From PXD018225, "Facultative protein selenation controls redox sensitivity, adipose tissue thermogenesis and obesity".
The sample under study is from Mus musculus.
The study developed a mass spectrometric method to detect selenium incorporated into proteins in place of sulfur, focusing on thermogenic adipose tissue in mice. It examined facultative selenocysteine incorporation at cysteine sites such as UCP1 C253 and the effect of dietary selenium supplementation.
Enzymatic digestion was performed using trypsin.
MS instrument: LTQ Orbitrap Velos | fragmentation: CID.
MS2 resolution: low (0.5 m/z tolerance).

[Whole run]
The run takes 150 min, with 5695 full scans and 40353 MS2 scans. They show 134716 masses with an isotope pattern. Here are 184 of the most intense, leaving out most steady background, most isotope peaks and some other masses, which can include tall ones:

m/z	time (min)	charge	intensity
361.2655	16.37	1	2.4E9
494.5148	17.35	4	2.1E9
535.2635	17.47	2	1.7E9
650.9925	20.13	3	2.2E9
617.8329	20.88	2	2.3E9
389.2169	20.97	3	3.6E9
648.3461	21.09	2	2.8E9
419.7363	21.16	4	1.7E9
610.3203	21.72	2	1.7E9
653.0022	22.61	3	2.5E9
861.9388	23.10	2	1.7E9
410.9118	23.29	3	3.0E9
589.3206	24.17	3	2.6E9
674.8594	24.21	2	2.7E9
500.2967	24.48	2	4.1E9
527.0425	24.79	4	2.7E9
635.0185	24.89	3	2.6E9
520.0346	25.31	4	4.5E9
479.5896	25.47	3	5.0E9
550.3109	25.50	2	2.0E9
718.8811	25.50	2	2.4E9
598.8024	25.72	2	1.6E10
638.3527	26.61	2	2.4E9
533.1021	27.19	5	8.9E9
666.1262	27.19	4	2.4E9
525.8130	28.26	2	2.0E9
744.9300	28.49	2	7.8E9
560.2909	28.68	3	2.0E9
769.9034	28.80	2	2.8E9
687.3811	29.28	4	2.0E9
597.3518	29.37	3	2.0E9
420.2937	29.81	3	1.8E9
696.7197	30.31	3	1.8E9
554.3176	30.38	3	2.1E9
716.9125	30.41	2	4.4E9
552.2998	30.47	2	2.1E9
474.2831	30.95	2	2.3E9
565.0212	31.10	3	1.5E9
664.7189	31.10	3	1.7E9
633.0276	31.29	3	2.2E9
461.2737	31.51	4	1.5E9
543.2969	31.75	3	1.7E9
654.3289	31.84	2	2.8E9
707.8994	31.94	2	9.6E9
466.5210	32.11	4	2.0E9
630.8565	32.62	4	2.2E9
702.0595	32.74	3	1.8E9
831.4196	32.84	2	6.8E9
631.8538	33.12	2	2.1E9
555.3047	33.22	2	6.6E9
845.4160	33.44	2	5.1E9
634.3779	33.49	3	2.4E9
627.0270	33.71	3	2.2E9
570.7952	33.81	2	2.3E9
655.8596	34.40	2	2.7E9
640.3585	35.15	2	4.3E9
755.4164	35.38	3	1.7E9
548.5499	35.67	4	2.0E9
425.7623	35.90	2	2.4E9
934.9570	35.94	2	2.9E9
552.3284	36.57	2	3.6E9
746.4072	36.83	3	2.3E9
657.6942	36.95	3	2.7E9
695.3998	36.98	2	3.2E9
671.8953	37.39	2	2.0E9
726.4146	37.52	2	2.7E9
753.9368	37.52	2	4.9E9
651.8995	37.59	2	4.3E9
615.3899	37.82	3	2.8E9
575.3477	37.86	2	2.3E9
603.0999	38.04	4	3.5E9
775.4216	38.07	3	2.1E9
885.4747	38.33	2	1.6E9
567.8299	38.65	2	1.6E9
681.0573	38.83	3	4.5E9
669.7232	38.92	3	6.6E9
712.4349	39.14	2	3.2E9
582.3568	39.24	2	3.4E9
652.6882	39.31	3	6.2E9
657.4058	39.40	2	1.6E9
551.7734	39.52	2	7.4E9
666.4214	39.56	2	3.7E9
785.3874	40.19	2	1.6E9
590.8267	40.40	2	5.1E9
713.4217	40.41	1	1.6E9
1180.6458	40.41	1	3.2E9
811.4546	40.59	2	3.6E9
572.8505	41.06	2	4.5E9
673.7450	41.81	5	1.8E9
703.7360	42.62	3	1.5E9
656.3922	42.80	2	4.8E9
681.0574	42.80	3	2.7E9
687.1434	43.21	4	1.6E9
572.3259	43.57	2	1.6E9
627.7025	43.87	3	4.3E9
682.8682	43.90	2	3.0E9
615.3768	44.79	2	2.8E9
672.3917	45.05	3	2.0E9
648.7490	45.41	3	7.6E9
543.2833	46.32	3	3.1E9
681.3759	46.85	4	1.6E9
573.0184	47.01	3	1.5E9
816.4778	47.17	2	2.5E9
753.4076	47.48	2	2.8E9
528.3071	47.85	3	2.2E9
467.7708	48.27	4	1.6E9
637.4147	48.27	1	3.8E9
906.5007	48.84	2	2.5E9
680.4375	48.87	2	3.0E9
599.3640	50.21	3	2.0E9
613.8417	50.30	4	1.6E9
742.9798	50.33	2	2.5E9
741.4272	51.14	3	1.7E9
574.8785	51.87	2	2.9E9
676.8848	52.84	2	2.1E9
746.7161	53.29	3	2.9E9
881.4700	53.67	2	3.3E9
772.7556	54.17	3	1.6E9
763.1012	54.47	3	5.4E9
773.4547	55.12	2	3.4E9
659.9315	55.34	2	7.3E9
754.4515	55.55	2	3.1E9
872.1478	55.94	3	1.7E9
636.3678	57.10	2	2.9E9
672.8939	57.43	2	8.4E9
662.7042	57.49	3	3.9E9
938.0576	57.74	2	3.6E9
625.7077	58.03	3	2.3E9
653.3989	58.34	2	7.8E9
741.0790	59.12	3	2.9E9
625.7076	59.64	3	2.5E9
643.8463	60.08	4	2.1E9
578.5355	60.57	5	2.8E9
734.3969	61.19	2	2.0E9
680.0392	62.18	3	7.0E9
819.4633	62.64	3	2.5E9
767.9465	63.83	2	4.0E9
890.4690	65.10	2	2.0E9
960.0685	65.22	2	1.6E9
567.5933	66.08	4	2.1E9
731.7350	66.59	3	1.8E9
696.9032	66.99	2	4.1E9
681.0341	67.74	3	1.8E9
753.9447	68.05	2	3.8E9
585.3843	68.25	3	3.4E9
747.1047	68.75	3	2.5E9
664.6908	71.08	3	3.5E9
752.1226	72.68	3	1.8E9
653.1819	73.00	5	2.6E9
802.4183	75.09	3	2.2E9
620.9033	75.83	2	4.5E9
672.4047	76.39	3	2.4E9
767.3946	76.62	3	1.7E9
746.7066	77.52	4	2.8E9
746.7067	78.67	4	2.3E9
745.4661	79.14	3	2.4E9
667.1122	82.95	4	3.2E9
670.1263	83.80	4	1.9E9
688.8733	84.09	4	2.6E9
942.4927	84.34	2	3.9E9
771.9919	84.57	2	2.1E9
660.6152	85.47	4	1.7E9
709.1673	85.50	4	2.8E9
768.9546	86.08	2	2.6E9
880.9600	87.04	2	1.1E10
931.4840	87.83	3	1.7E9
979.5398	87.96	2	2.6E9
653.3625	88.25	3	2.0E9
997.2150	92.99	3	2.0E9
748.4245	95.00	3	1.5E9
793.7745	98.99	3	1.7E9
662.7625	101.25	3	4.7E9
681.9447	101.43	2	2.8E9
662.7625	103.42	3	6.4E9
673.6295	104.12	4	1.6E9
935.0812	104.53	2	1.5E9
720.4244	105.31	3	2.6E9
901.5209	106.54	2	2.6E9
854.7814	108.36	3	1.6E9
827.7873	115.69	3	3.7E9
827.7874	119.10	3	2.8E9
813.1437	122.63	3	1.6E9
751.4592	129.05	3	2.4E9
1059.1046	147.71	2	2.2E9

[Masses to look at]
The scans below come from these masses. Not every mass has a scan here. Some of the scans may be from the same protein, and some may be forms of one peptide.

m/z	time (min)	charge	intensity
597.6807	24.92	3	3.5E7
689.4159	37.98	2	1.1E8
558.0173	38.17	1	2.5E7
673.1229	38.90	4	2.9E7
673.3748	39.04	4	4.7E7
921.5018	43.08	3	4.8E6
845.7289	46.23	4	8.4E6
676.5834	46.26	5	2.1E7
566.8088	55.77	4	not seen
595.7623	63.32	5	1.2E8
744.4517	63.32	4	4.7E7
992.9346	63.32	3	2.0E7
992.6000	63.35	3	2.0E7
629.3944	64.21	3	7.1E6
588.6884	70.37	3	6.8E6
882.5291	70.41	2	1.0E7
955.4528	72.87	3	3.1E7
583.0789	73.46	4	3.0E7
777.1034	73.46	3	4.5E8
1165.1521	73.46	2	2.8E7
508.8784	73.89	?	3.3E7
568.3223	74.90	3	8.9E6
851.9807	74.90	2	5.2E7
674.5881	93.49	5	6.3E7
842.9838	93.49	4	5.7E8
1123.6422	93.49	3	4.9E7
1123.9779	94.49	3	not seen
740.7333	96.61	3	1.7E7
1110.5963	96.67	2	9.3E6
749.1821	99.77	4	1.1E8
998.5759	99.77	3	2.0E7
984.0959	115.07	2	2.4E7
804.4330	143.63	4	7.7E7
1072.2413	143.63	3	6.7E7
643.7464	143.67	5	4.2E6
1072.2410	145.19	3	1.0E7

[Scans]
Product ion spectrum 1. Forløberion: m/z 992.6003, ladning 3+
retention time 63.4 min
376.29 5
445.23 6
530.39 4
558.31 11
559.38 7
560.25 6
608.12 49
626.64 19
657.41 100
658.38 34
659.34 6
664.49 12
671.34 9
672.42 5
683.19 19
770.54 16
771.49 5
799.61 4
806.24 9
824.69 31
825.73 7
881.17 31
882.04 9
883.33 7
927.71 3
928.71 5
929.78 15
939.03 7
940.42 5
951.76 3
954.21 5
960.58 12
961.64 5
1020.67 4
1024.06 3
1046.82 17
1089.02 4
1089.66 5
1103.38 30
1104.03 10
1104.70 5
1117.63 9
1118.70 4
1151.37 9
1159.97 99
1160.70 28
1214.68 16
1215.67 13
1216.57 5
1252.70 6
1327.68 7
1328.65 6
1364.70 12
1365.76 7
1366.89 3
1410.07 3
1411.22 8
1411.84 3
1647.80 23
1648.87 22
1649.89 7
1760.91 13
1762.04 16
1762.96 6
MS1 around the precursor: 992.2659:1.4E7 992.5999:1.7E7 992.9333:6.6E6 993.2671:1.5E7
Labelled peaks: 376.29: y_1 +K[+229.1629], 657.41: y_4 +PPS, 770.54: y_5 +I, 883.33: y_6 +L, 1020.67: y_7 +H, 1117.63: y_8 +P, 1214.68: y_9 +P, 608.12: y_9++, 1327.68: y_10 +L, 664.49: y_10++, 806.24: y_13++ +PAD, 1024.06: y_17++, 799.61: b_3 +[+229.1629]-VK[+229.1629]L, 928.71: b_4 +E, 626.64: b_7++ +GHE, 1364.70: b_8 +L, 1647.80: b_11 +PAD, 824.69: b_11++, 1760.91: b_12 +L, 881.17: b_12++, 929.78: b_13++ +P, 1046.82: b_15++ +PH, 1103.38: b_16++ +L, 1159.97: b_17++ +I, 445.23: y_2-H2O, 1104.70: b_6-H2O, 683.19: y_17+++ or b_8++, 1118.70: y_8 iso1, 1215.67: y_9 iso1, 1328.65: y_10 iso1, 1365.76: b_8 iso1, 1648.87: b_11 iso1, 1762.04: b_12 iso1
Putative peptide: [+229.1629]-VK[+229.1629]LEGHELPADLPPHLIPPSK[+229.1629] with an M+1 precursor - confident
Source protein: EH domain-containing protein 1 (Ehd1, Q9WVK4)

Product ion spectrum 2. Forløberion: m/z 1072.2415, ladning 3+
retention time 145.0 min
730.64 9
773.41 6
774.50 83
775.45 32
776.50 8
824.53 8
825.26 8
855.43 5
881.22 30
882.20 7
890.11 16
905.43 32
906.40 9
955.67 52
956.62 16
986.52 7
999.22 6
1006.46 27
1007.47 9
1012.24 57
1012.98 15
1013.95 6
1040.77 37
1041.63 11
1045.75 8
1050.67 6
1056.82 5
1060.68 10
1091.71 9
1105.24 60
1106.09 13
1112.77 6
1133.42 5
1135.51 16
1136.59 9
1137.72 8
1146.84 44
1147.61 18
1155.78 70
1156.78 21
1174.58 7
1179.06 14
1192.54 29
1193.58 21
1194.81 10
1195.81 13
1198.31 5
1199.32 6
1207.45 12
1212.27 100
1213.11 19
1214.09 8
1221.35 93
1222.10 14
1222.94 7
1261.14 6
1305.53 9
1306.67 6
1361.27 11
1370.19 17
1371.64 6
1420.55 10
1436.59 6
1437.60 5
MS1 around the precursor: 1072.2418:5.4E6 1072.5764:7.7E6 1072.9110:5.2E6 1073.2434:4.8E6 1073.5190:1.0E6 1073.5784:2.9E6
Labelled peaks: 774.50: y_5, 905.43: y_6 +M, 1006.46: y_7 +T, 1135.51: y_8 +E, 1192.54: y_9 +G, 1305.53: y_10 +L, 1436.59: y_11 +M, 855.43: b_6, 890.11: b_14++, 955.67: b_15++ +M, 1012.24: b_16++ +L, 1040.77: b_17++ +G, 1105.24: b_18++ +E, 1155.78: b_19++ +T, 1221.35: b_20++ +M, 1370.19: b_23++ +PSI, 1174.58: y_9-H2O, 824.53: b_13-H2O++ or y_20-H2O+++, 906.40: y_6 iso1, 1007.47: y_7 iso1, 1136.59: y_8 iso1, 1193.58: y_9 iso1, 1306.67: y_10 iso1, 1437.60: y_11 iso1
Putative peptide: [+229.1629]-GLQVVEHAC[+125.0477]SVTSLMLGETMPSITK[+229.1629] - fairly confident
Source protein: Methylmalonate-semialdehyde/malonate-semialdehyde dehydrogenase [acylating], mitochondrial (Aldh6a1, Q9EQ20)

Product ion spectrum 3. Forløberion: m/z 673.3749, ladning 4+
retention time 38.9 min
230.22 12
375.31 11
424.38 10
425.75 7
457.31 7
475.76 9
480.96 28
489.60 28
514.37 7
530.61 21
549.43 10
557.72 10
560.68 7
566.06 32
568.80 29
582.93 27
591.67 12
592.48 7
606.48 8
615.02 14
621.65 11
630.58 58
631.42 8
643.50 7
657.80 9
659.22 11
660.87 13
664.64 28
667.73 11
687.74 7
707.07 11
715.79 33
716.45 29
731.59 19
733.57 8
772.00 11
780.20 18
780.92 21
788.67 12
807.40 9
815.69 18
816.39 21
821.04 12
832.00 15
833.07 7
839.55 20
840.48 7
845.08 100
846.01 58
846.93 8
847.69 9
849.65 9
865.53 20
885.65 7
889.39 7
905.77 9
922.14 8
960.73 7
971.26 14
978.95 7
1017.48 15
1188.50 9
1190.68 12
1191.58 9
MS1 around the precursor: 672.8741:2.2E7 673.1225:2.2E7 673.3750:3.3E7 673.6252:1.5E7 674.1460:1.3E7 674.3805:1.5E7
Labelled peaks: 733.57: y_2 +K[+229.1629]K[+229.1629], 847.69: y_3 +N, 424.38: y_3++, 960.73: y_4 +I, 480.96: y_4++, 530.61: y_5++ +V, 566.06: y_6++ +A, 630.58: y_7++ +E, 687.74: y_8++ +D, 731.59: y_9++ +S, 788.67: y_10++ +N, 832.00: y_11++ +S, 905.77: y_12++ +F, 971.26: y_13++ +M, 375.31: b_4++, 514.37: b_6++ +MF, 557.72: b_7++ +S, 615.02: b_8++ +N, 715.79: b_10++ +SD, 865.53: b_13++ +EAV, 922.14: b_14++ +I, 978.95: b_15++ +N, 707.07: b_10-H2O++
Putative peptide: [+229.1629]-SRFEMFSNSDEAVINK[+229.1629]K[+229.1629] with an M+1 precursor - confident
Source protein: F-box/LRR-repeat protein 20 (Fbxl20, Q9CZV8)

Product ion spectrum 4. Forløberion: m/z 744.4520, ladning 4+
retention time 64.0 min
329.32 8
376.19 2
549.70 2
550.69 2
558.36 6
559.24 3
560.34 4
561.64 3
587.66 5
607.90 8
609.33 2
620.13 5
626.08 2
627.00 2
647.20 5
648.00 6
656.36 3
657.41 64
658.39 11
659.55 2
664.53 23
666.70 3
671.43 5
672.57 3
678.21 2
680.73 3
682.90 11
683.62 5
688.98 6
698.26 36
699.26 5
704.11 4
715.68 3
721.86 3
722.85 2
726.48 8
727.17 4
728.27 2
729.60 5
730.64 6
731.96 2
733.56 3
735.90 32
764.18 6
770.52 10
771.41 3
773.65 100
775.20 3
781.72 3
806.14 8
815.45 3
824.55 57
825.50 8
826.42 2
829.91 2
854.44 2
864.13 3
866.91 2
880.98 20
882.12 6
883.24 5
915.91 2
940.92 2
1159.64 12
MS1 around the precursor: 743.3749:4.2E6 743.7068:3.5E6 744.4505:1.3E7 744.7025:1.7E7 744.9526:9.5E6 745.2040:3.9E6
Labelled peaks: 376.19: y_1 +K[+229.1629], 560.34: y_3 +PS, 657.41: y_4 +P, 770.52: y_5 +I, 607.90: y_9++, 664.53: y_10++ +L, 682.90: b_8++, 824.55: b_11++ +PAD, 880.98: b_12++ +L, 698.26: b_15+++ +PPH, 735.90: b_16+++ +L, 1159.64: b_17++ +I, 773.65: b_17+++, 658.39: y_4 iso1, 771.41: y_5 iso1
Putative peptide: [+229.1629]-VK[+229.1629]LEGHELPADLPPHLIPPSK[+229.1629] - confident
Source protein: EH domain-containing protein 1 (Ehd1, Q9WVK4)

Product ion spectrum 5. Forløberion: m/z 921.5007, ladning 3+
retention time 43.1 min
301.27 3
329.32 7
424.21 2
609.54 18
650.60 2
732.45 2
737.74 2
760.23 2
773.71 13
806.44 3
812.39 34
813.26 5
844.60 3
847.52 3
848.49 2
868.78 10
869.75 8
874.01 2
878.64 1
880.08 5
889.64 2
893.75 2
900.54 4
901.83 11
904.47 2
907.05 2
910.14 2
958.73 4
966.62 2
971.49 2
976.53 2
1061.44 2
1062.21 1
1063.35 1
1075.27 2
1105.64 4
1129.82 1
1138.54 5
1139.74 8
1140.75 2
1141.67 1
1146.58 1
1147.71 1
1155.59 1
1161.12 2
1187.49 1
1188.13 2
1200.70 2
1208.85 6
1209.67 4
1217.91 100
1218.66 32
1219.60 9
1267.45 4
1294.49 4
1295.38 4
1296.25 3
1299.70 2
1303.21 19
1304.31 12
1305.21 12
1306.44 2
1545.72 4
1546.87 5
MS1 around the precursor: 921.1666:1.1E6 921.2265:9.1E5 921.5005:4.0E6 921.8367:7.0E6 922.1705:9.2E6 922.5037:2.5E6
Labelled peaks: 847.52: y_4, 609.54: y_8++, 732.45: y_10++ +MD, 812.39: y_17+++, 329.32: b_1 +[+229.1629]-V, 1545.72: b_10, 773.71: b_10++, 844.60: b_12++ +AA, 1200.70: y_8-NH3, 1208.85: y_17-H2O++, 301.27: a_1, 1217.91: y_17++ or y_8, 848.49: y_4 iso1
Putative peptide: [+229.1629]-VPQSTK[+229.1629]AEMDAAVESC[+125.0477]K[+229.1629]R - confident
Source protein: Methylmalonate-semialdehyde/malonate-semialdehyde dehydrogenase [acylating], mitochondrial (Aldh6a1, Q9EQ20)

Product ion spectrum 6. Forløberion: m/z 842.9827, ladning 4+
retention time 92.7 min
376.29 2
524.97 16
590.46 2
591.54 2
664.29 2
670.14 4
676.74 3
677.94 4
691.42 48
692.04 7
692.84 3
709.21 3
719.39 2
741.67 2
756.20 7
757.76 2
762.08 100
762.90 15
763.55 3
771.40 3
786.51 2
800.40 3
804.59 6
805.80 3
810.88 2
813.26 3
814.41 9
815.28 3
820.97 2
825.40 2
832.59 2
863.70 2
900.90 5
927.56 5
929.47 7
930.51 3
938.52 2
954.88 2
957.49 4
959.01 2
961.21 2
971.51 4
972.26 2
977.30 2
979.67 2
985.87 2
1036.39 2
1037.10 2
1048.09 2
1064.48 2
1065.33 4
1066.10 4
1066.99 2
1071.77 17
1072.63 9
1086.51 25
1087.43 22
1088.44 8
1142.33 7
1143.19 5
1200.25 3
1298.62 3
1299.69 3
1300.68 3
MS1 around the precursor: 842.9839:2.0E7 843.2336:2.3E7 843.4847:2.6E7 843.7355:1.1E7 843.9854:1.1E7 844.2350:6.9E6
Labelled peaks: 719.39: y_4, 929.47: y_6 +PL, 691.42: y_14+++, 1142.33: y_16++ +PD, 762.08: y_16+++, 1299.69: y_19++ +TVD, 771.40: b_4, 971.51: b_6 +TV, 1086.51: b_7 +D, 1298.62: b_9 +PD, 814.41: y_5-H2O or b_17+++, 930.51: y_6 iso1
Putative peptide: [+229.1629]-C[+125.0477]VLTTVDPDTGIIDRK[+229.1629]EPLETLK[+229.1629] - confident
Source protein: Mitochondrial amidoxime reducing component 2 (Mtarc2, Q922Q1)

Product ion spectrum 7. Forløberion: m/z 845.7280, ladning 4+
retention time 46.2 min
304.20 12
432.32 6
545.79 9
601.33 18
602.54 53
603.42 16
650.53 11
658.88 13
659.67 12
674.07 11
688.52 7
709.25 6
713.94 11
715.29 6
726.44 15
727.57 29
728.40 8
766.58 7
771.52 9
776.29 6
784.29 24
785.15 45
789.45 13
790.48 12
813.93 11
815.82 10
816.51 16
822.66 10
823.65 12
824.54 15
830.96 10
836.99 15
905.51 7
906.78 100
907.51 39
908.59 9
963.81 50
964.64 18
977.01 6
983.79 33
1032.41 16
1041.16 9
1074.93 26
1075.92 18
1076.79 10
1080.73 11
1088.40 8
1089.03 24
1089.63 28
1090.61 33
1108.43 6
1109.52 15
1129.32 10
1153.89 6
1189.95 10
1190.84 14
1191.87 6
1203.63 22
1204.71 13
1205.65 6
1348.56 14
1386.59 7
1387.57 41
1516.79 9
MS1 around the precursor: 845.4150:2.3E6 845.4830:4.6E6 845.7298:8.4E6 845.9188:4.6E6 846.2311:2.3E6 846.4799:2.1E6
Labelled peaks: 650.53: y_10++, 715.29: y_11++ +E, 822.66: y_13++ +TN, 906.78: y_15++ +PA, 963.81: y_16++ +N[+0.9840], 1089.03: y_18++ +IH, 726.44: y_18+++, 983.79: y_22+++, 432.32: b_2 +[+229.1629]-SD, 1203.63: b_6, 602.54: b_6++, 658.88: b_7++ +I, 785.15: b_9++ +HN[+0.9840], 977.01: b_13++, 1041.16: b_14++ +E, 1090.61: b_15++ +V, 727.57: b_8++ or b_15+++, 771.52: b_3-H2O or y_5-H2O, 789.45: y_5 or b_3, 1204.71: b_6 iso1
Putative peptide: [+229.1629]-SDK[+229.1629]WIDIHN[+0.9840]PATNEVVGRVPQSTK[+229.1629] - tentative / [+229.1629]-SDK[+229.1629]WIDIHNPATN[+0.9840]EVVGRVPQSTK[+229.1629] - doubtful / [+229.1629]-SDK[+229.1629]WIDIHNPATNEVVGRVPQSTK[+229.1629] with an M+1 precursor - doubtful
Source protein: Methylmalonate-semialdehyde/malonate-semialdehyde dehydrogenase [acylating], mitochondrial (Aldh6a1, Q9EQ20)

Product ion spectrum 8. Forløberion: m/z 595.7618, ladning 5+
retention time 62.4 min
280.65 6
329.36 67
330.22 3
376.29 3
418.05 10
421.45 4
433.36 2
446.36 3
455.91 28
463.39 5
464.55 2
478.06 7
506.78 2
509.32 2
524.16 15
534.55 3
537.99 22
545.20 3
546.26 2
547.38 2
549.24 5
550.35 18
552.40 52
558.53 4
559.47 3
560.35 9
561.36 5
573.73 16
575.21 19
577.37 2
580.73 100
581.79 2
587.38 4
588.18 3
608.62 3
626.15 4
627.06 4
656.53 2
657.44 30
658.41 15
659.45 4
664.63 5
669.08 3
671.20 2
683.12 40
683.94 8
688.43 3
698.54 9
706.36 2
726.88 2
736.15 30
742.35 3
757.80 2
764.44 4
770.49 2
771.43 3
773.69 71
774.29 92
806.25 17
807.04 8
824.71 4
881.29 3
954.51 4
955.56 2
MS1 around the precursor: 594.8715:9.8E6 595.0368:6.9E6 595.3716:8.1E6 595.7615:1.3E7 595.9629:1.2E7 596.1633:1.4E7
Same neutral mass as scan 4, in a different charge state, but 2 min earlier. Shared peaks include scan 4's b_16+++, b_17+++, y_1, y_3, y_4, y_5 and y_10++.
Labelled peaks: 376.29: y_1 +K[+229.1629], 463.39: y_2 +S, 560.35: y_3 +P, 657.44: y_4 +P, 770.49: y_5 +I, 664.63: y_10++, 806.25: y_13++ +PAD, 537.99: y_13+++, 329.36: b_1 +[+229.1629]-V, 736.15: b_16+++, 773.69: b_17+++ +I, 683.12: b_8++ or y_17+++, 658.41: y_4 iso1
Putative peptide: [+229.1629]-VK[+229.1629]LEGHELPADLPPHLIPPSK[+229.1629] - confident
Source protein: EH domain-containing protein 1 (Ehd1, Q9WVK4)

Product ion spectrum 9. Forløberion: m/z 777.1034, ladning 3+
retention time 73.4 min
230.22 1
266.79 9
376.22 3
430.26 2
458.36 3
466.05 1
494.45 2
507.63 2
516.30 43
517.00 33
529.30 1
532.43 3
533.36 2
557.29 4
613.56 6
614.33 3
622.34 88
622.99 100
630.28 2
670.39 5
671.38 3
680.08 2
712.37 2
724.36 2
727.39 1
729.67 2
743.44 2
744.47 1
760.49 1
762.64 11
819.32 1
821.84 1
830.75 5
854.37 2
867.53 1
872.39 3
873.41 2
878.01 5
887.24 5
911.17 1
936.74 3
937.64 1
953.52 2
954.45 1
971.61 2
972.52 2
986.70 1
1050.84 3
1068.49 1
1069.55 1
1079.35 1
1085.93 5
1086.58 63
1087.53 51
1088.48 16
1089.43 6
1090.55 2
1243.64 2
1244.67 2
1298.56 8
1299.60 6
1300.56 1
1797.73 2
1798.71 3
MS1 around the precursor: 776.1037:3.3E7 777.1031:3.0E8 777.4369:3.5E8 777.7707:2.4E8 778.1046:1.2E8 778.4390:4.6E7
Relative to scan 6, this peptide measures about 1039.61 Da lighter. The peaks in common include scan 6's b_6, b_7 and b_9. Moved by the same mass, divided by the ion's charge: scan 6's y_16++ to 622.34 (y_9++ here).
Labelled peaks: 376.22: y_1 +K[+229.1629], 532.43: y_2 +R, 266.79: y_2++, 760.49: y_4 +ID, 516.30: y_7++ +TGI, 1243.64: y_9 +PD, 622.34: y_9++, 680.08: y_10++ +D, 830.75: y_13++ +TTV, 887.24: y_14++ +L, 936.74: y_15++ +V, 458.36: b_1 +[+229.1629]-C[+125.0477], 557.29: b_2 +V, 670.39: b_3 +L, 872.39: b_5 +TT, 971.61: b_6 +V, 1086.58: b_7 +D, 1298.56: b_9 +PD, 613.56: y_9-H2O++, 878.01: y_14-H2O++, 533.36: y_2 iso1, 1087.53: b_7 iso1, 1244.67: y_9 iso1, 1299.60: b_9 iso1
Putative peptide: [+229.1629]-C[+125.0477]VLTTVDPDTGIIDRK[+229.1629] - confident
Source protein: Mitochondrial amidoxime reducing component 2 (Mtarc2, Q922Q1)

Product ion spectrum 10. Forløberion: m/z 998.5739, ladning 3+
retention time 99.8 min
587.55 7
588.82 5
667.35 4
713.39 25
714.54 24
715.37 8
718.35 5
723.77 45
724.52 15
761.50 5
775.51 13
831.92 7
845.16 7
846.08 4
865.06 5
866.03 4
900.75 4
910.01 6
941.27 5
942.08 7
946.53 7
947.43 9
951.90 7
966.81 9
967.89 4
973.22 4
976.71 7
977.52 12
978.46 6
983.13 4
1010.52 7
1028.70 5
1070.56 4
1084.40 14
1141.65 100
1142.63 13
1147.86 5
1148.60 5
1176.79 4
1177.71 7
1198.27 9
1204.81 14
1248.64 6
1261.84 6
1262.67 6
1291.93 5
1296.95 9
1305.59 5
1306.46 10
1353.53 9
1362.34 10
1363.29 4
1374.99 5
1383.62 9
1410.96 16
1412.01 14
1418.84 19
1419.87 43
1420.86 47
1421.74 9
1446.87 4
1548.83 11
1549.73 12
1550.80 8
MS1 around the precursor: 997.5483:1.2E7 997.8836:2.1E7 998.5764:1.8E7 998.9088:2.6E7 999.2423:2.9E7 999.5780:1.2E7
Labelled peaks: 713.39: y_6, 723.77: y_10++, 845.16: y_12++ +QD, 1147.86: y_17++, 587.55: b_1 +[+229.1629]-K[+229.1629], 976.71: b_4 +LFE, 1176.79: b_6 +AE, 588.82: b_6++, 1548.83: b_9 +EQD, 1261.84: b_15++, 1549.73: b_9 iso1
Putative peptide: [+229.1629]-K[+229.1629]LFEAEEQDLFK[+229.1629]DIQSLPR - confident
Source protein: EH domain-containing protein 1 (Ehd1, Q9WVK4)

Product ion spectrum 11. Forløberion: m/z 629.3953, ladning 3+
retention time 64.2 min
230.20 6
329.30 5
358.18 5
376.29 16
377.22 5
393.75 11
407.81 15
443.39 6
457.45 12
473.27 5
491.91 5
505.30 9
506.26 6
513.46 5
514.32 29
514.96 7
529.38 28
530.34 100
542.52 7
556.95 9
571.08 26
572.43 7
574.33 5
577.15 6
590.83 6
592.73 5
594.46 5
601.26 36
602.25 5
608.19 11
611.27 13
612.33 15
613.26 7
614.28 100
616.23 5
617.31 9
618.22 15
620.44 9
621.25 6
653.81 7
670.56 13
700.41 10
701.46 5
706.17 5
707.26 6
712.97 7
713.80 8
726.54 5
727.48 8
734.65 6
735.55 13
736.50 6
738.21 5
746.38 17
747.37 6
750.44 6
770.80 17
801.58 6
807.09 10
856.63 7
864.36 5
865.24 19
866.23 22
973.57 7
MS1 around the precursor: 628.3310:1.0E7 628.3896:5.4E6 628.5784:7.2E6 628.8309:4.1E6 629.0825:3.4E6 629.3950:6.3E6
Labelled peaks: 376.29: y_1 +K[+229.1629], 801.58: y_4 +RRI, 973.57: y_6 +DG, 700.41: y_10++, 574.33: b_4, 457.45: b_7++ +ILL, 514.96: b_8++ +D, 612.33: b_10-H2O++, 377.22: y_1 iso1
Putative peptide: [+229.1629]-EGASILLDGRRIK[+229.1629] - tentative
Source protein: Methylmalonate-semialdehyde/malonate-semialdehyde dehydrogenase [acylating], mitochondrial (Aldh6a1, Q9EQ20), if the peptide is right

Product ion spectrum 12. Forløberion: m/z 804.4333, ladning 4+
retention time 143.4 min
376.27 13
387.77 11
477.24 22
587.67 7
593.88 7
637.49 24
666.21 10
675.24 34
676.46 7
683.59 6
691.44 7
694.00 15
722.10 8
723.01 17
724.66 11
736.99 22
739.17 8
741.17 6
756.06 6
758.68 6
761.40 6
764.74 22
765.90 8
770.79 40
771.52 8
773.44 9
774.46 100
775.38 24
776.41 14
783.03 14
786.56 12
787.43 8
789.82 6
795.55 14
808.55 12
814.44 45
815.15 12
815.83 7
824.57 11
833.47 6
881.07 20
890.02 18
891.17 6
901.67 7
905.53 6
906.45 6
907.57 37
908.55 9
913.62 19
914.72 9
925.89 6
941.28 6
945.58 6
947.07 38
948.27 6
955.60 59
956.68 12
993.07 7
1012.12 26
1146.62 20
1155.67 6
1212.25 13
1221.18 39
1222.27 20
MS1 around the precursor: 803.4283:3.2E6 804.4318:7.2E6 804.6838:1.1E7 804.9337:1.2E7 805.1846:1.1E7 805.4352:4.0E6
Same neutral mass as scan 2, in a different charge state, but 2 min earlier. Shared peaks include that scan's b_14++, b_15++, b_16++, b_19++, b_20++, y_5 and y_6.
Labelled peaks: 376.27: y_1 +K[+229.1629], 477.24: y_2 +T, 774.46: y_5 +PSI, 387.77: y_5++, 905.53: y_6 +M, 789.82: b_12++, 833.47: b_13++ +S, 890.02: b_14++ +L, 955.60: b_15++ +M, 1012.12: b_16++ +L, 1155.67: b_19++ +GET, 1221.18: b_20++ +M, 881.07: b_14-H2O++, 1146.62: b_19-H2O++, 1212.25: b_20-H2O++, 824.57: b_13-H2O++ or y_20-H2O+++
Putative peptide: [+229.1629]-GLQVVEHAC[+125.0477]SVTSLMLGETMPSITK[+229.1629] - fairly confident
Source protein: Methylmalonate-semialdehyde/malonate-semialdehyde dehydrogenase [acylating], mitochondrial (Aldh6a1, Q9EQ20)

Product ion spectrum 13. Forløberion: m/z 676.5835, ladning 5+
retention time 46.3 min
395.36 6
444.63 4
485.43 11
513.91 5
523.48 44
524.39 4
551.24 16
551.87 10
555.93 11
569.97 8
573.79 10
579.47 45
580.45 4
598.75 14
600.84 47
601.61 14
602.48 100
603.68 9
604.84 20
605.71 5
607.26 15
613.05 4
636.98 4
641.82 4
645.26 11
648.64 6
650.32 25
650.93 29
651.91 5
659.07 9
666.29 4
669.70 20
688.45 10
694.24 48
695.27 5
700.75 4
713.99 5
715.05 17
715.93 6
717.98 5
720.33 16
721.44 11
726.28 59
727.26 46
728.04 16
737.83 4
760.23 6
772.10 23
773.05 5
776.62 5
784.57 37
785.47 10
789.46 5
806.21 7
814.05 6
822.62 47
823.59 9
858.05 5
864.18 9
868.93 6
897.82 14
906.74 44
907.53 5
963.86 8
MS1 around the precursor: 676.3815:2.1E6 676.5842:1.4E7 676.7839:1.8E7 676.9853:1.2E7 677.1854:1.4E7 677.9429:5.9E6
Labelled peaks: 600.84: y_9++, 715.05: y_11++ +EV, 772.10: y_12++ +N, 822.62: y_13++ +T, 906.74: y_15++ +PA, 604.84: y_15+++, 726.28: y_18+++ +IHN, 602.48: b_6++, 659.07: b_7++ +I, 784.57: b_9++ +HN, 694.24: b_14+++, 864.18: y_21+++ or b_19+++
Putative peptide: [+229.1629]-SDK[+229.1629]WIDIHNPATNEVVGRVPQSTK[+229.1629] - confident
Source protein: Methylmalonate-semialdehyde/malonate-semialdehyde dehydrogenase [acylating], mitochondrial (Aldh6a1, Q9EQ20)

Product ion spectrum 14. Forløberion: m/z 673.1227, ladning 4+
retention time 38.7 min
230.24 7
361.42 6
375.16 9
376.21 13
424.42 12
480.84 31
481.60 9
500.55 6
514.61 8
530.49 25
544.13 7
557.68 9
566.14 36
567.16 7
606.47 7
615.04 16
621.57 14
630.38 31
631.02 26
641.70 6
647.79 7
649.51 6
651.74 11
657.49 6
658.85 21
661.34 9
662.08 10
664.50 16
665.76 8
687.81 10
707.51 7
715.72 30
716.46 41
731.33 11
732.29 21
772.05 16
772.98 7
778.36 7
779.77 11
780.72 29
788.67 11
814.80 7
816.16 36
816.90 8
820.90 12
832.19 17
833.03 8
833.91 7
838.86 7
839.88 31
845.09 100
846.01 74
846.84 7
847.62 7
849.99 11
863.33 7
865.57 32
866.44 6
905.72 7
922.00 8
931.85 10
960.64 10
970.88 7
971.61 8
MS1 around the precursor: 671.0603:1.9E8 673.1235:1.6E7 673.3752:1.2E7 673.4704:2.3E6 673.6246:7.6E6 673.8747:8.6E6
Labelled peaks: 376.21: y_1 +K[+229.1629], 847.62: y_3 +NK[+229.1629], 424.42: y_3++, 960.64: y_4 +I, 480.84: y_4++, 530.49: y_5++ +V, 566.14: y_6++ +A, 630.38: y_7++ +E, 687.81: y_8++ +D, 788.67: y_10++ +NS, 832.19: y_11++ +S, 905.72: y_12++ +F, 375.16: b_4++, 615.04: b_8++, 780.72: b_11++ +SDE, 816.16: b_12++ +A, 865.57: b_13++ +V, 922.00: b_14++ +I, 863.33: b_5-NH3, 715.72: b_10++ or y_2-H2O, 731.33: b_4-H2O or y_9++
Putative peptide: [+229.1629]-SRFEMFSNSDEAVINK[+229.1629]K[+229.1629] - confident
Source protein: F-box/LRR-repeat protein 20 (Fbxl20, Q9CZV8)

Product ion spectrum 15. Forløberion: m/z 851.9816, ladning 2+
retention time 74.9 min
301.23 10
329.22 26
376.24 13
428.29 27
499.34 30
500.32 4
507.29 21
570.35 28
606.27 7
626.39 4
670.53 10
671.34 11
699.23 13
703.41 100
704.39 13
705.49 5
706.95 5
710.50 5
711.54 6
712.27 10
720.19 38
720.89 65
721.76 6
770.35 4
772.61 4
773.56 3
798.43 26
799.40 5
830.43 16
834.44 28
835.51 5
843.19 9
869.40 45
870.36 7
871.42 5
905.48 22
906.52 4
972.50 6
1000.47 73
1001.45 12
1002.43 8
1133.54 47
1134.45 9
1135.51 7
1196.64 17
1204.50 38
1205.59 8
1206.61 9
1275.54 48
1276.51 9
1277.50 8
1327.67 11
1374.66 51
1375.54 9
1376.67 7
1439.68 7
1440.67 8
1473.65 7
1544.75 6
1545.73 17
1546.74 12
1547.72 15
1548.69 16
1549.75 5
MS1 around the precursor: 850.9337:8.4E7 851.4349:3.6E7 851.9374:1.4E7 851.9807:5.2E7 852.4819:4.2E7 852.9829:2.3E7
Labelled peaks: 376.24: y_1 +K[+229.1629], 507.29: y_2 +M, 606.27: y_3 +V, 703.41: y_4 +P, 834.44: y_5 +M, 905.48: y_6 +A, 1133.54: y_7 +C[+125.0477], 1204.50: y_8 +A, 1275.54: y_9 +A, 1374.66: y_10 +V, 329.22: b_1 +[+229.1629]-V, 428.29: b_2 +V, 499.34: b_3 +A, 570.35: b_4 +A, 798.43: b_5 +C[+125.0477], 869.40: b_6 +A, 1000.47: b_7 +M, 1196.64: b_9 +PV, 1327.67: b_10 +M, 301.23: a_1, 770.35: a_5, 972.50: a_7, 843.19: prec-H2O++, 500.32: b_3 iso1, 704.39: y_4 iso1, 799.40: b_5 iso1, 835.51: y_5 iso1, 870.36: b_6 iso1, 906.52: y_6 iso1, 1001.45: b_7 iso1, 1134.45: y_7 iso1, 1205.59: y_8 iso1, 1276.51: y_9 iso1, 1375.54: y_10 iso1
Putative peptide: [+229.1629]-VVAAC[+125.0477]AMPVMK[+229.1629] - confident
Source protein: NADH-ubiquinone oxidoreductase 75 kDa subunit, mitochondrial (Ndufs1, Q91VD9)

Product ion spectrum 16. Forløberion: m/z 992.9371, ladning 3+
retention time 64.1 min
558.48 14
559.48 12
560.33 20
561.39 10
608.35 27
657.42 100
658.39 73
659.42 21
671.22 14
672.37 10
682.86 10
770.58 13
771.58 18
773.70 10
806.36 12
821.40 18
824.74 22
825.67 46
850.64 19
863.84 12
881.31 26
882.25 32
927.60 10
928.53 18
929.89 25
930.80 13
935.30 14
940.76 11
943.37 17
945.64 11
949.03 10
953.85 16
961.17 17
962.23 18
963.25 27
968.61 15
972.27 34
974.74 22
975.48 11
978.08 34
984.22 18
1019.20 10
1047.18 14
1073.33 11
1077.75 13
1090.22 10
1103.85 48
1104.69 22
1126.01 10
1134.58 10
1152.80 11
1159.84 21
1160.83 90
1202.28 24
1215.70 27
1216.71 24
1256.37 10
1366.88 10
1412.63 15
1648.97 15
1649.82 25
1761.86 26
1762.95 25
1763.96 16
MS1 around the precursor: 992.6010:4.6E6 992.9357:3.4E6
Labelled peaks: 560.33: y_3 +PSK[+229.1629], 657.42: y_4 +P, 770.58: y_5 +I, 928.53: b_4, 824.74: b_11++, 881.31: b_12++ +L, 929.89: b_13++ +P, 978.08: b_14++ +P, 1159.84: b_17++ +HLI, 773.70: b_17+++, 968.61: b_5-NH3, 771.58: a_3, 561.39: y_3 iso1
Putative peptide: [+229.1629]-VK[+229.1629]LEGHELPADLPPHLIPPSK[+229.1629] with an M+2 precursor - confident
Source protein: EH domain-containing protein 1 (Ehd1, Q9WVK4)

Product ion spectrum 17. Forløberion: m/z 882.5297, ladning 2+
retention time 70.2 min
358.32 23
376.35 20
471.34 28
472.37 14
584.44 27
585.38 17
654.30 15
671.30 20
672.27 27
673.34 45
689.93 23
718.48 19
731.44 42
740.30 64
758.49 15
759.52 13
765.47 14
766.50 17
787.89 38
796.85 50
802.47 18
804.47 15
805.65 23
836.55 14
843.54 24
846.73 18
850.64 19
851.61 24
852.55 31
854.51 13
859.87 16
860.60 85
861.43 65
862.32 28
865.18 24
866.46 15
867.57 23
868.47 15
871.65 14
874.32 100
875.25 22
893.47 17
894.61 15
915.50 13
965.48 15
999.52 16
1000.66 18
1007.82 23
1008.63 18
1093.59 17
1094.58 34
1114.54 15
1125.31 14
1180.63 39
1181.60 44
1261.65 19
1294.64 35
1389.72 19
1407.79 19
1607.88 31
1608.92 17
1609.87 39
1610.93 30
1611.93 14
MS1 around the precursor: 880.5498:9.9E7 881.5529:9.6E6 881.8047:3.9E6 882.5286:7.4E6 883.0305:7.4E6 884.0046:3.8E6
Labelled peaks: 376.35: y_1 +K[+229.1629], 765.47: y_4 +NFQ, 893.47: y_5 +Q, 1093.59: y_7 +SI, 1180.63: y_8 +S, 471.34: b_3 +[+229.1629]-GAL, 584.44: b_4 +L, 671.30: b_5 +S, 758.49: b_6 +S, 871.65: b_7 +I, 999.52: b_8 +Q, 358.32: b_2 or y_1-H2O
Putative peptide: [+229.1629]-GALLSSIQNFQK[+229.1629] - confident
Source protein: PX domain-containing protein kinase-like protein (Pxk, Q8BX57)

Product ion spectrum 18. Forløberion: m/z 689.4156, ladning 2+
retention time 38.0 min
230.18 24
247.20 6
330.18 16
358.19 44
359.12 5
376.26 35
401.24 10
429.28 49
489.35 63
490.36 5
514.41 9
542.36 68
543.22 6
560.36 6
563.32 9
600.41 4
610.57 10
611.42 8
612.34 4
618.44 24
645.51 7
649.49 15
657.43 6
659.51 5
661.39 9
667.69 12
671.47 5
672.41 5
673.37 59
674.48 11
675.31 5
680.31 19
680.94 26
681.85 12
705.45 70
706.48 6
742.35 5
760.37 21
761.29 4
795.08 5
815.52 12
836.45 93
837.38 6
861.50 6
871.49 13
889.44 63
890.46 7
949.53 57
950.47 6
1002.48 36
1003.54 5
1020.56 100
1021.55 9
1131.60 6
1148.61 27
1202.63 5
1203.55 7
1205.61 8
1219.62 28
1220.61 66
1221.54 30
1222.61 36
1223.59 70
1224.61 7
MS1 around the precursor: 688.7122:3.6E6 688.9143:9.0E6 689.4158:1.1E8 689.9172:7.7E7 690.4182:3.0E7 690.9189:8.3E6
Labelled peaks: 376.26: y_1 +K[+229.1629], 489.35: y_2 +L, 618.44: y_3 +E, 705.45: y_4 +S, 836.45: y_5 +M, 949.53: y_6 +L, 1020.56: y_7 +A, 358.19: b_1 +[+229.1629]-Q, 429.28: b_2 +A, 542.36: b_3 +L, 673.37: b_4 +M, 760.37: b_5 +S, 889.44: b_6 +E, 1002.48: b_7 +L, 600.41: y_3-H2O, 742.35: b_5-H2O, 871.49: b_6-H2O, 330.18: a_1, 401.24: a_2, 514.41: a_3, 861.50: a_6, 680.31: prec-H2O++, 359.12: b_1 iso1, 490.36: y_2 iso1, 543.22: b_3 iso1, 674.48: b_4 iso1, 706.48: y_4 iso1, 761.29: b_5 iso1, 837.38: y_5 iso1, 890.46: b_6 iso1, 950.47: y_6 iso1, 1021.55: y_7 iso1
Putative peptide: [+229.1629]-QALMSELK[+229.1629] - confident
Source protein: Platelet-derived growth factor receptor beta (Pdgfrb, P05622) (or a close relative)

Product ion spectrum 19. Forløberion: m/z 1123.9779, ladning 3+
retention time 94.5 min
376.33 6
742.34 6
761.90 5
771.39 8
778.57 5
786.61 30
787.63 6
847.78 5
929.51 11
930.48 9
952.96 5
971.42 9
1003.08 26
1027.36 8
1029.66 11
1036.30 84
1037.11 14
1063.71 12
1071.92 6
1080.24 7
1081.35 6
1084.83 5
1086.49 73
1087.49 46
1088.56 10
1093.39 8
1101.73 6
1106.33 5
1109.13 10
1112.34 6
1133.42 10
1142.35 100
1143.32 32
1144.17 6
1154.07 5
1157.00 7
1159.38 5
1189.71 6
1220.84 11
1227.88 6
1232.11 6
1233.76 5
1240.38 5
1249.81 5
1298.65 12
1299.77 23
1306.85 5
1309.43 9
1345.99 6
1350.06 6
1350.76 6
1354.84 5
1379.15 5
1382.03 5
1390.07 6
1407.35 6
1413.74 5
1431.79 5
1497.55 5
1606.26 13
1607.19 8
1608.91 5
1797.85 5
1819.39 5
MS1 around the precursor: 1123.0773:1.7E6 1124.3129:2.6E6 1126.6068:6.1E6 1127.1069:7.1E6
Labelled peaks: 376.33: y_1 +K[+229.1629], 929.51: y_6, 786.61: y_9++ +RK[+229.1629]E, 1036.30: y_14++, 1142.35: y_16++ +PD, 1299.77: y_19++ +TVD, 771.39: b_4, 1086.49: b_7 +TVD, 1298.65: b_9 +PD, 1797.85: b_14, 1220.84: b_17++ +RK[+229.1629]E, 1431.79: b_21-H2O++, 971.42: b_6 or y_22+++, 1133.42: y_16-H2O++ or y_16-NH3++, 1087.49: b_7 iso1
Putative peptide: [+229.1629]-C[+125.0477]VLTTVDPDTGIIDRK[+229.1629]EPLETLK[+229.1629] with an M+1 precursor - fairly confident
Source protein: Mitochondrial amidoxime reducing component 2 (Mtarc2, Q922Q1)

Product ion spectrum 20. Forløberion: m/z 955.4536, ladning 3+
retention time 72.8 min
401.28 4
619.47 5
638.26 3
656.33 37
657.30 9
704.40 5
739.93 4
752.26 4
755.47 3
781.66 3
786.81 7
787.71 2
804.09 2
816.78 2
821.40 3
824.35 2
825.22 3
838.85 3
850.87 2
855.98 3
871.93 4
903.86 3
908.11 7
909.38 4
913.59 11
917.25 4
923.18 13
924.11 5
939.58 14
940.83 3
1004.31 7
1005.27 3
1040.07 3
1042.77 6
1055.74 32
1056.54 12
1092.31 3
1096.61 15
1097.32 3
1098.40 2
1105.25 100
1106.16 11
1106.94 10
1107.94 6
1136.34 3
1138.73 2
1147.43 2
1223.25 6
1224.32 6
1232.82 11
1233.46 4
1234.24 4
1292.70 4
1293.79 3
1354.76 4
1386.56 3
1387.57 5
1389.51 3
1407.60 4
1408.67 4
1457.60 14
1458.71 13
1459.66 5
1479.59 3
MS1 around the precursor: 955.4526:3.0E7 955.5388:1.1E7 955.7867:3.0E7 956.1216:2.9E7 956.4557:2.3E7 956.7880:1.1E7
Labelled peaks: 401.28: y_3 +PER, 656.33: y_6 +PSA, 755.47: y_7 +V, 1147.43: y_10 +DNY, 1407.60: y_12 +PY, 704.40: y_12++, 739.93: y_13++ +A, 821.40: b_5, 1386.56: b_10, 1457.60: b_11 +A, 1055.74: b_16++, 1105.25: b_17++ +V, 1232.82: b_20++ +PSA, 638.26: y_6-H2O, 657.30: y_6 iso1, 1408.67: y_12 iso1, 1458.71: b_11 iso1
Putative peptide: [+229.1629]-YADIESPSYMAPYDNYVPSAPER - fairly confident
Source protein: Platelet-derived growth factor receptor beta (Pdgfrb, P05622)

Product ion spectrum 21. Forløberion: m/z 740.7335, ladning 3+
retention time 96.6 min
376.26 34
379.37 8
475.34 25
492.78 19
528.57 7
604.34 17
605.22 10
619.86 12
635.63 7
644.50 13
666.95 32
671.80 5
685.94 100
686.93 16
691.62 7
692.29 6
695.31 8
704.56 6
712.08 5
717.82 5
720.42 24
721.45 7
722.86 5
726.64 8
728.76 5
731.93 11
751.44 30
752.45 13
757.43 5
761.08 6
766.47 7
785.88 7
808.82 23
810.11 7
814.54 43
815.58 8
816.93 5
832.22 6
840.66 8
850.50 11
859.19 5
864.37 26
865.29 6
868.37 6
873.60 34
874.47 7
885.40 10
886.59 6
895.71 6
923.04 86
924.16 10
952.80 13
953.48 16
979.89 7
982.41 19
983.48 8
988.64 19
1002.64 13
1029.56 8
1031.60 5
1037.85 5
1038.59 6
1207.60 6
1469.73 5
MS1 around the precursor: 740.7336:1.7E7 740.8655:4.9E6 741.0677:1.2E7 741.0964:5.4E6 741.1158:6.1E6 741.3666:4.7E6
Labelled peaks: 376.26: y_1 +K[+229.1629], 475.34: y_2 +V, 604.34: y_3 +E, 751.44: y_4 +F, 850.50: y_5 +V, 619.86: y_8++ +PQY, 814.54: y_11++ +FQN, 868.37: b_5, 982.41: b_6 +N, 1207.60: b_8 +PQ, 685.94: b_9++ +Y, 1469.73: b_10 +V, 808.82: b_11++ +F, 873.60: b_12++ +E, 923.04: b_13++ +V, 731.93: y_10-H2O++, 726.64: b_10-H2O++, 864.37: b_12-H2O++, 752.45: y_4 iso1, 983.48: b_6 iso1
Putative peptide: [+229.1629]-DTFFQNPQYVFEVK[+229.1629] - confident
Source protein: Calpain-5 (Capn5, O08688)

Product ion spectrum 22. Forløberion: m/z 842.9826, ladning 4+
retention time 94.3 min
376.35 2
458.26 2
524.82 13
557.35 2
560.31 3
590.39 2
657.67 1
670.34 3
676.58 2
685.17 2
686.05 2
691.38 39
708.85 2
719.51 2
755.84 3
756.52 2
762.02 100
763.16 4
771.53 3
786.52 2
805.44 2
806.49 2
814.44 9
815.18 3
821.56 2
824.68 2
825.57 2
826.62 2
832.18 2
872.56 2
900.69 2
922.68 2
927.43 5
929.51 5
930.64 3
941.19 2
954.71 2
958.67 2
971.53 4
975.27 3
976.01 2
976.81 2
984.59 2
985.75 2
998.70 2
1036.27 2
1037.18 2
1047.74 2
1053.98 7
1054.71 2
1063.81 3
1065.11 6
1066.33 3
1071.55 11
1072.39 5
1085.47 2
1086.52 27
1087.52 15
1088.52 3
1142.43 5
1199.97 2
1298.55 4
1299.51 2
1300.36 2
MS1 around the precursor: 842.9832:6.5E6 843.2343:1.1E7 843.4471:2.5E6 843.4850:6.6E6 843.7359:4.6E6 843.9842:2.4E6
The same precursor as scan 6, but 2 min later. The peaks in common include that scan's b_4, b_6, b_7, b_9, y_6, y_14+++ and y_16+++.
Labelled peaks: 590.39: y_3 +TLK[+229.1629], 929.51: y_6 +PLE, 786.52: y_9++ +RK[+229.1629]E, 1036.27: y_14++, 691.38: y_14+++, 762.02: y_16+++ +PD, 557.35: b_2 +[+229.1629]-C[+125.0477]V, 670.34: b_3 +L, 771.53: b_4 +T, 971.53: b_6 +TV, 1086.52: b_7 +D, 1298.55: b_9 +PD, 814.44: y_5-H2O, 930.64: y_6 iso1, 1087.52: b_7 iso1, 1299.51: b_9 iso1
Putative peptide: [+229.1629]-C[+125.0477]VLTTVDPDTGIIDRK[+229.1629]EPLETLK[+229.1629] - confident
Source protein: Mitochondrial amidoxime reducing component 2 (Mtarc2, Q922Q1)

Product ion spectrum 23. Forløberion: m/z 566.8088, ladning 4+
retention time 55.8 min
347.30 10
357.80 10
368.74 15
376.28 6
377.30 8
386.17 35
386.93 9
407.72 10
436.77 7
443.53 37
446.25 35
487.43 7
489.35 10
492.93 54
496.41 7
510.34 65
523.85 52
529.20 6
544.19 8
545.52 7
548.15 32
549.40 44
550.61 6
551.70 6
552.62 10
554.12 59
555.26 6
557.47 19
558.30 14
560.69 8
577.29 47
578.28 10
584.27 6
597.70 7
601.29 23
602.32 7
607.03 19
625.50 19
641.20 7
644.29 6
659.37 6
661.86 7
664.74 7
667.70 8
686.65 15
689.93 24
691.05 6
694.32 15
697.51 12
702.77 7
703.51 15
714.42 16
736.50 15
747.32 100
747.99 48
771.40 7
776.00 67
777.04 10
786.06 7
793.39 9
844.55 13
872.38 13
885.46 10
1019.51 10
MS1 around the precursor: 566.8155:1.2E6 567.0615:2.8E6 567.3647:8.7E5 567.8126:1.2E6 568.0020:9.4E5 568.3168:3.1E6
Labelled peaks: 347.30: y_3 +TAR, 446.25: y_4 +V, 577.29: y_5 +M, 714.42: y_6 +H, 357.80: y_6++, 771.40: y_7 +G, 386.17: y_7++, 443.53: y_8++ +D, 686.65: y_10++ +K[+229.1629]E, 736.50: y_11++ +V, 786.06: y_12++ +V, 377.30: b_1 +[+229.1629]-F, 694.32: b_3 +WM, 793.39: b_4 +V, 625.50: b_6++ +VK[+229.1629], 689.93: b_7++ +E, 747.32: b_8++ +D, 776.00: b_9++ +G, 844.55: b_10++ +H, 697.51: b_14+++ or y_6-NH3, 578.28: y_5 iso1
Putative peptide: [+229.1629]-FWMVVK[+229.1629]EDGHMVTAR - confident
Source protein: Mitochondrial amidoxime reducing component 2 (Mtarc2, Q922Q1)

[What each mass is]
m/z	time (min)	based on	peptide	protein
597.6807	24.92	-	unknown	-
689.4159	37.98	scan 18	[+229.1629]-QALMSELK[+229.1629]	Pdgfrb (or a close relative)
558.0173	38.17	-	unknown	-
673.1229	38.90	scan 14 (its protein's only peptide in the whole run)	[+229.1629]-SRFEMFSNSDEAVINK[+229.1629]K[+229.1629]	Fbxl20 (rests on one peptide)
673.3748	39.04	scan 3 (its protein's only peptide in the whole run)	[+229.1629]-SRFEMFSNSDEAVINK[+229.1629]K[+229.1629] with an M+1 precursor	Fbxl20 (rests on one peptide)
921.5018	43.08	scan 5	[+229.1629]-VPQSTK[+229.1629]AEMDAAVESC[+125.0477]K[+229.1629]R	Aldh6a1
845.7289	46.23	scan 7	[+229.1629]-SDK[+229.1629]WIDIHN[+0.9840]PATNEVVGRVPQSTK[+229.1629] (modification uncertain)	Aldh6a1
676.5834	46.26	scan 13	[+229.1629]-SDK[+229.1629]WIDIHNPATNEVVGRVPQSTK[+229.1629]	Aldh6a1
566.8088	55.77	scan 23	[+229.1629]-FWMVVK[+229.1629]EDGHMVTAR	Mtarc2
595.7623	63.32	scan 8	[+229.1629]-VK[+229.1629]LEGHELPADLPPHLIPPSK[+229.1629]	Ehd1
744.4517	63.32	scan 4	[+229.1629]-VK[+229.1629]LEGHELPADLPPHLIPPSK[+229.1629]	Ehd1
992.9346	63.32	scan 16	[+229.1629]-VK[+229.1629]LEGHELPADLPPHLIPPSK[+229.1629] with an M+2 precursor	Ehd1
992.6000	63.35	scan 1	[+229.1629]-VK[+229.1629]LEGHELPADLPPHLIPPSK[+229.1629] with an M+1 precursor	Ehd1
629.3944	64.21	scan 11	[+229.1629]-EGASILLDGRRIK[+229.1629] (uncertain)	Aldh6a1, if the peptide is right
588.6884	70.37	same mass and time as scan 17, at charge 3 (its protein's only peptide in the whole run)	[+229.1629]-GALLSSIQNFQK[+229.1629]	Pxk (rests on one peptide)
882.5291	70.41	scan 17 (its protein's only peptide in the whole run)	[+229.1629]-GALLSSIQNFQK[+229.1629]	Pxk (rests on one peptide)
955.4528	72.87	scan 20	[+229.1629]-YADIESPSYMAPYDNYVPSAPER	Pdgfrb
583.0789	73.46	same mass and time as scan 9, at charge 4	[+229.1629]-C[+125.0477]VLTTVDPDTGIIDRK[+229.1629]	Mtarc2
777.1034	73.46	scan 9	[+229.1629]-C[+125.0477]VLTTVDPDTGIIDRK[+229.1629]	Mtarc2
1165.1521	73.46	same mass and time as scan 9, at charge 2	[+229.1629]-C[+125.0477]VLTTVDPDTGIIDRK[+229.1629]	Mtarc2
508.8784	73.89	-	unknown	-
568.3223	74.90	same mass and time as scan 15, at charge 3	[+229.1629]-VVAAC[+125.0477]AMPVMK[+229.1629]	Ndufs1
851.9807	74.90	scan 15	[+229.1629]-VVAAC[+125.0477]AMPVMK[+229.1629]	Ndufs1
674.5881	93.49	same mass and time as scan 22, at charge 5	[+229.1629]-C[+125.0477]VLTTVDPDTGIIDRK[+229.1629]EPLETLK[+229.1629]	Mtarc2
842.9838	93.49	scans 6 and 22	[+229.1629]-C[+125.0477]VLTTVDPDTGIIDRK[+229.1629]EPLETLK[+229.1629]	Mtarc2
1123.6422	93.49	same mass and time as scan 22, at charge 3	[+229.1629]-C[+125.0477]VLTTVDPDTGIIDRK[+229.1629]EPLETLK[+229.1629]	Mtarc2
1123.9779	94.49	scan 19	[+229.1629]-C[+125.0477]VLTTVDPDTGIIDRK[+229.1629]EPLETLK[+229.1629] with an M+1 precursor	Mtarc2
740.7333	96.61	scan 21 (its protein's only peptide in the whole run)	[+229.1629]-DTFFQNPQYVFEVK[+229.1629]	Capn5 (rests on one peptide)
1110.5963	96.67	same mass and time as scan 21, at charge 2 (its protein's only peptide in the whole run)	[+229.1629]-DTFFQNPQYVFEVK[+229.1629]	Capn5 (rests on one peptide)
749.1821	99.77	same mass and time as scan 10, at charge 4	[+229.1629]-K[+229.1629]LFEAEEQDLFK[+229.1629]DIQSLPR	Ehd1
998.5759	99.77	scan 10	[+229.1629]-K[+229.1629]LFEAEEQDLFK[+229.1629]DIQSLPR	Ehd1
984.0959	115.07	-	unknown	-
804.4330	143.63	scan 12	[+229.1629]-GLQVVEHAC[+125.0477]SVTSLMLGETMPSITK[+229.1629]	Aldh6a1
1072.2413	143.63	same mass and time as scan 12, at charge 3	[+229.1629]-GLQVVEHAC[+125.0477]SVTSLMLGETMPSITK[+229.1629]	Aldh6a1
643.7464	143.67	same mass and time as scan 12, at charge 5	[+229.1629]-GLQVVEHAC[+125.0477]SVTSLMLGETMPSITK[+229.1629]	Aldh6a1
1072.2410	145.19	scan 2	[+229.1629]-GLQVVEHAC[+125.0477]SVTSLMLGETMPSITK[+229.1629]	Aldh6a1

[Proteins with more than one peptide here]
- Scans 1, 4, 8, 10 and 16: 2 peptides of EH domain-containing protein 1 (Ehd1, Q9WVK4). These scans cover residues 269-287 and 510-530 of its 534 residues.
- Scans 2, 5, 7, 12 and 13: 3 peptides of Methylmalonate-semialdehyde/malonate-semialdehyde dehydrogenase [acylating], mitochondrial (Aldh6a1, Q9EQ20). These scans cover residues 53-88 and 141-165 of its 535 residues. Scan 11 may belong here too.
- Scans 6, 9, 19, 22 and 23: 3 peptides of Mitochondrial amidoxime reducing component 2 (Mtarc2, Q922Q1). These scans cover residues 92-106 and 274-296 of its 338 residues.
- Scans 18 and 20: 2 peptides of Platelet-derived growth factor receptor beta (Pdgfrb, P05622). These scans cover residues 645-652 and 762-784 of its 1098 residues. 1 of the peptides could also come from a close relative.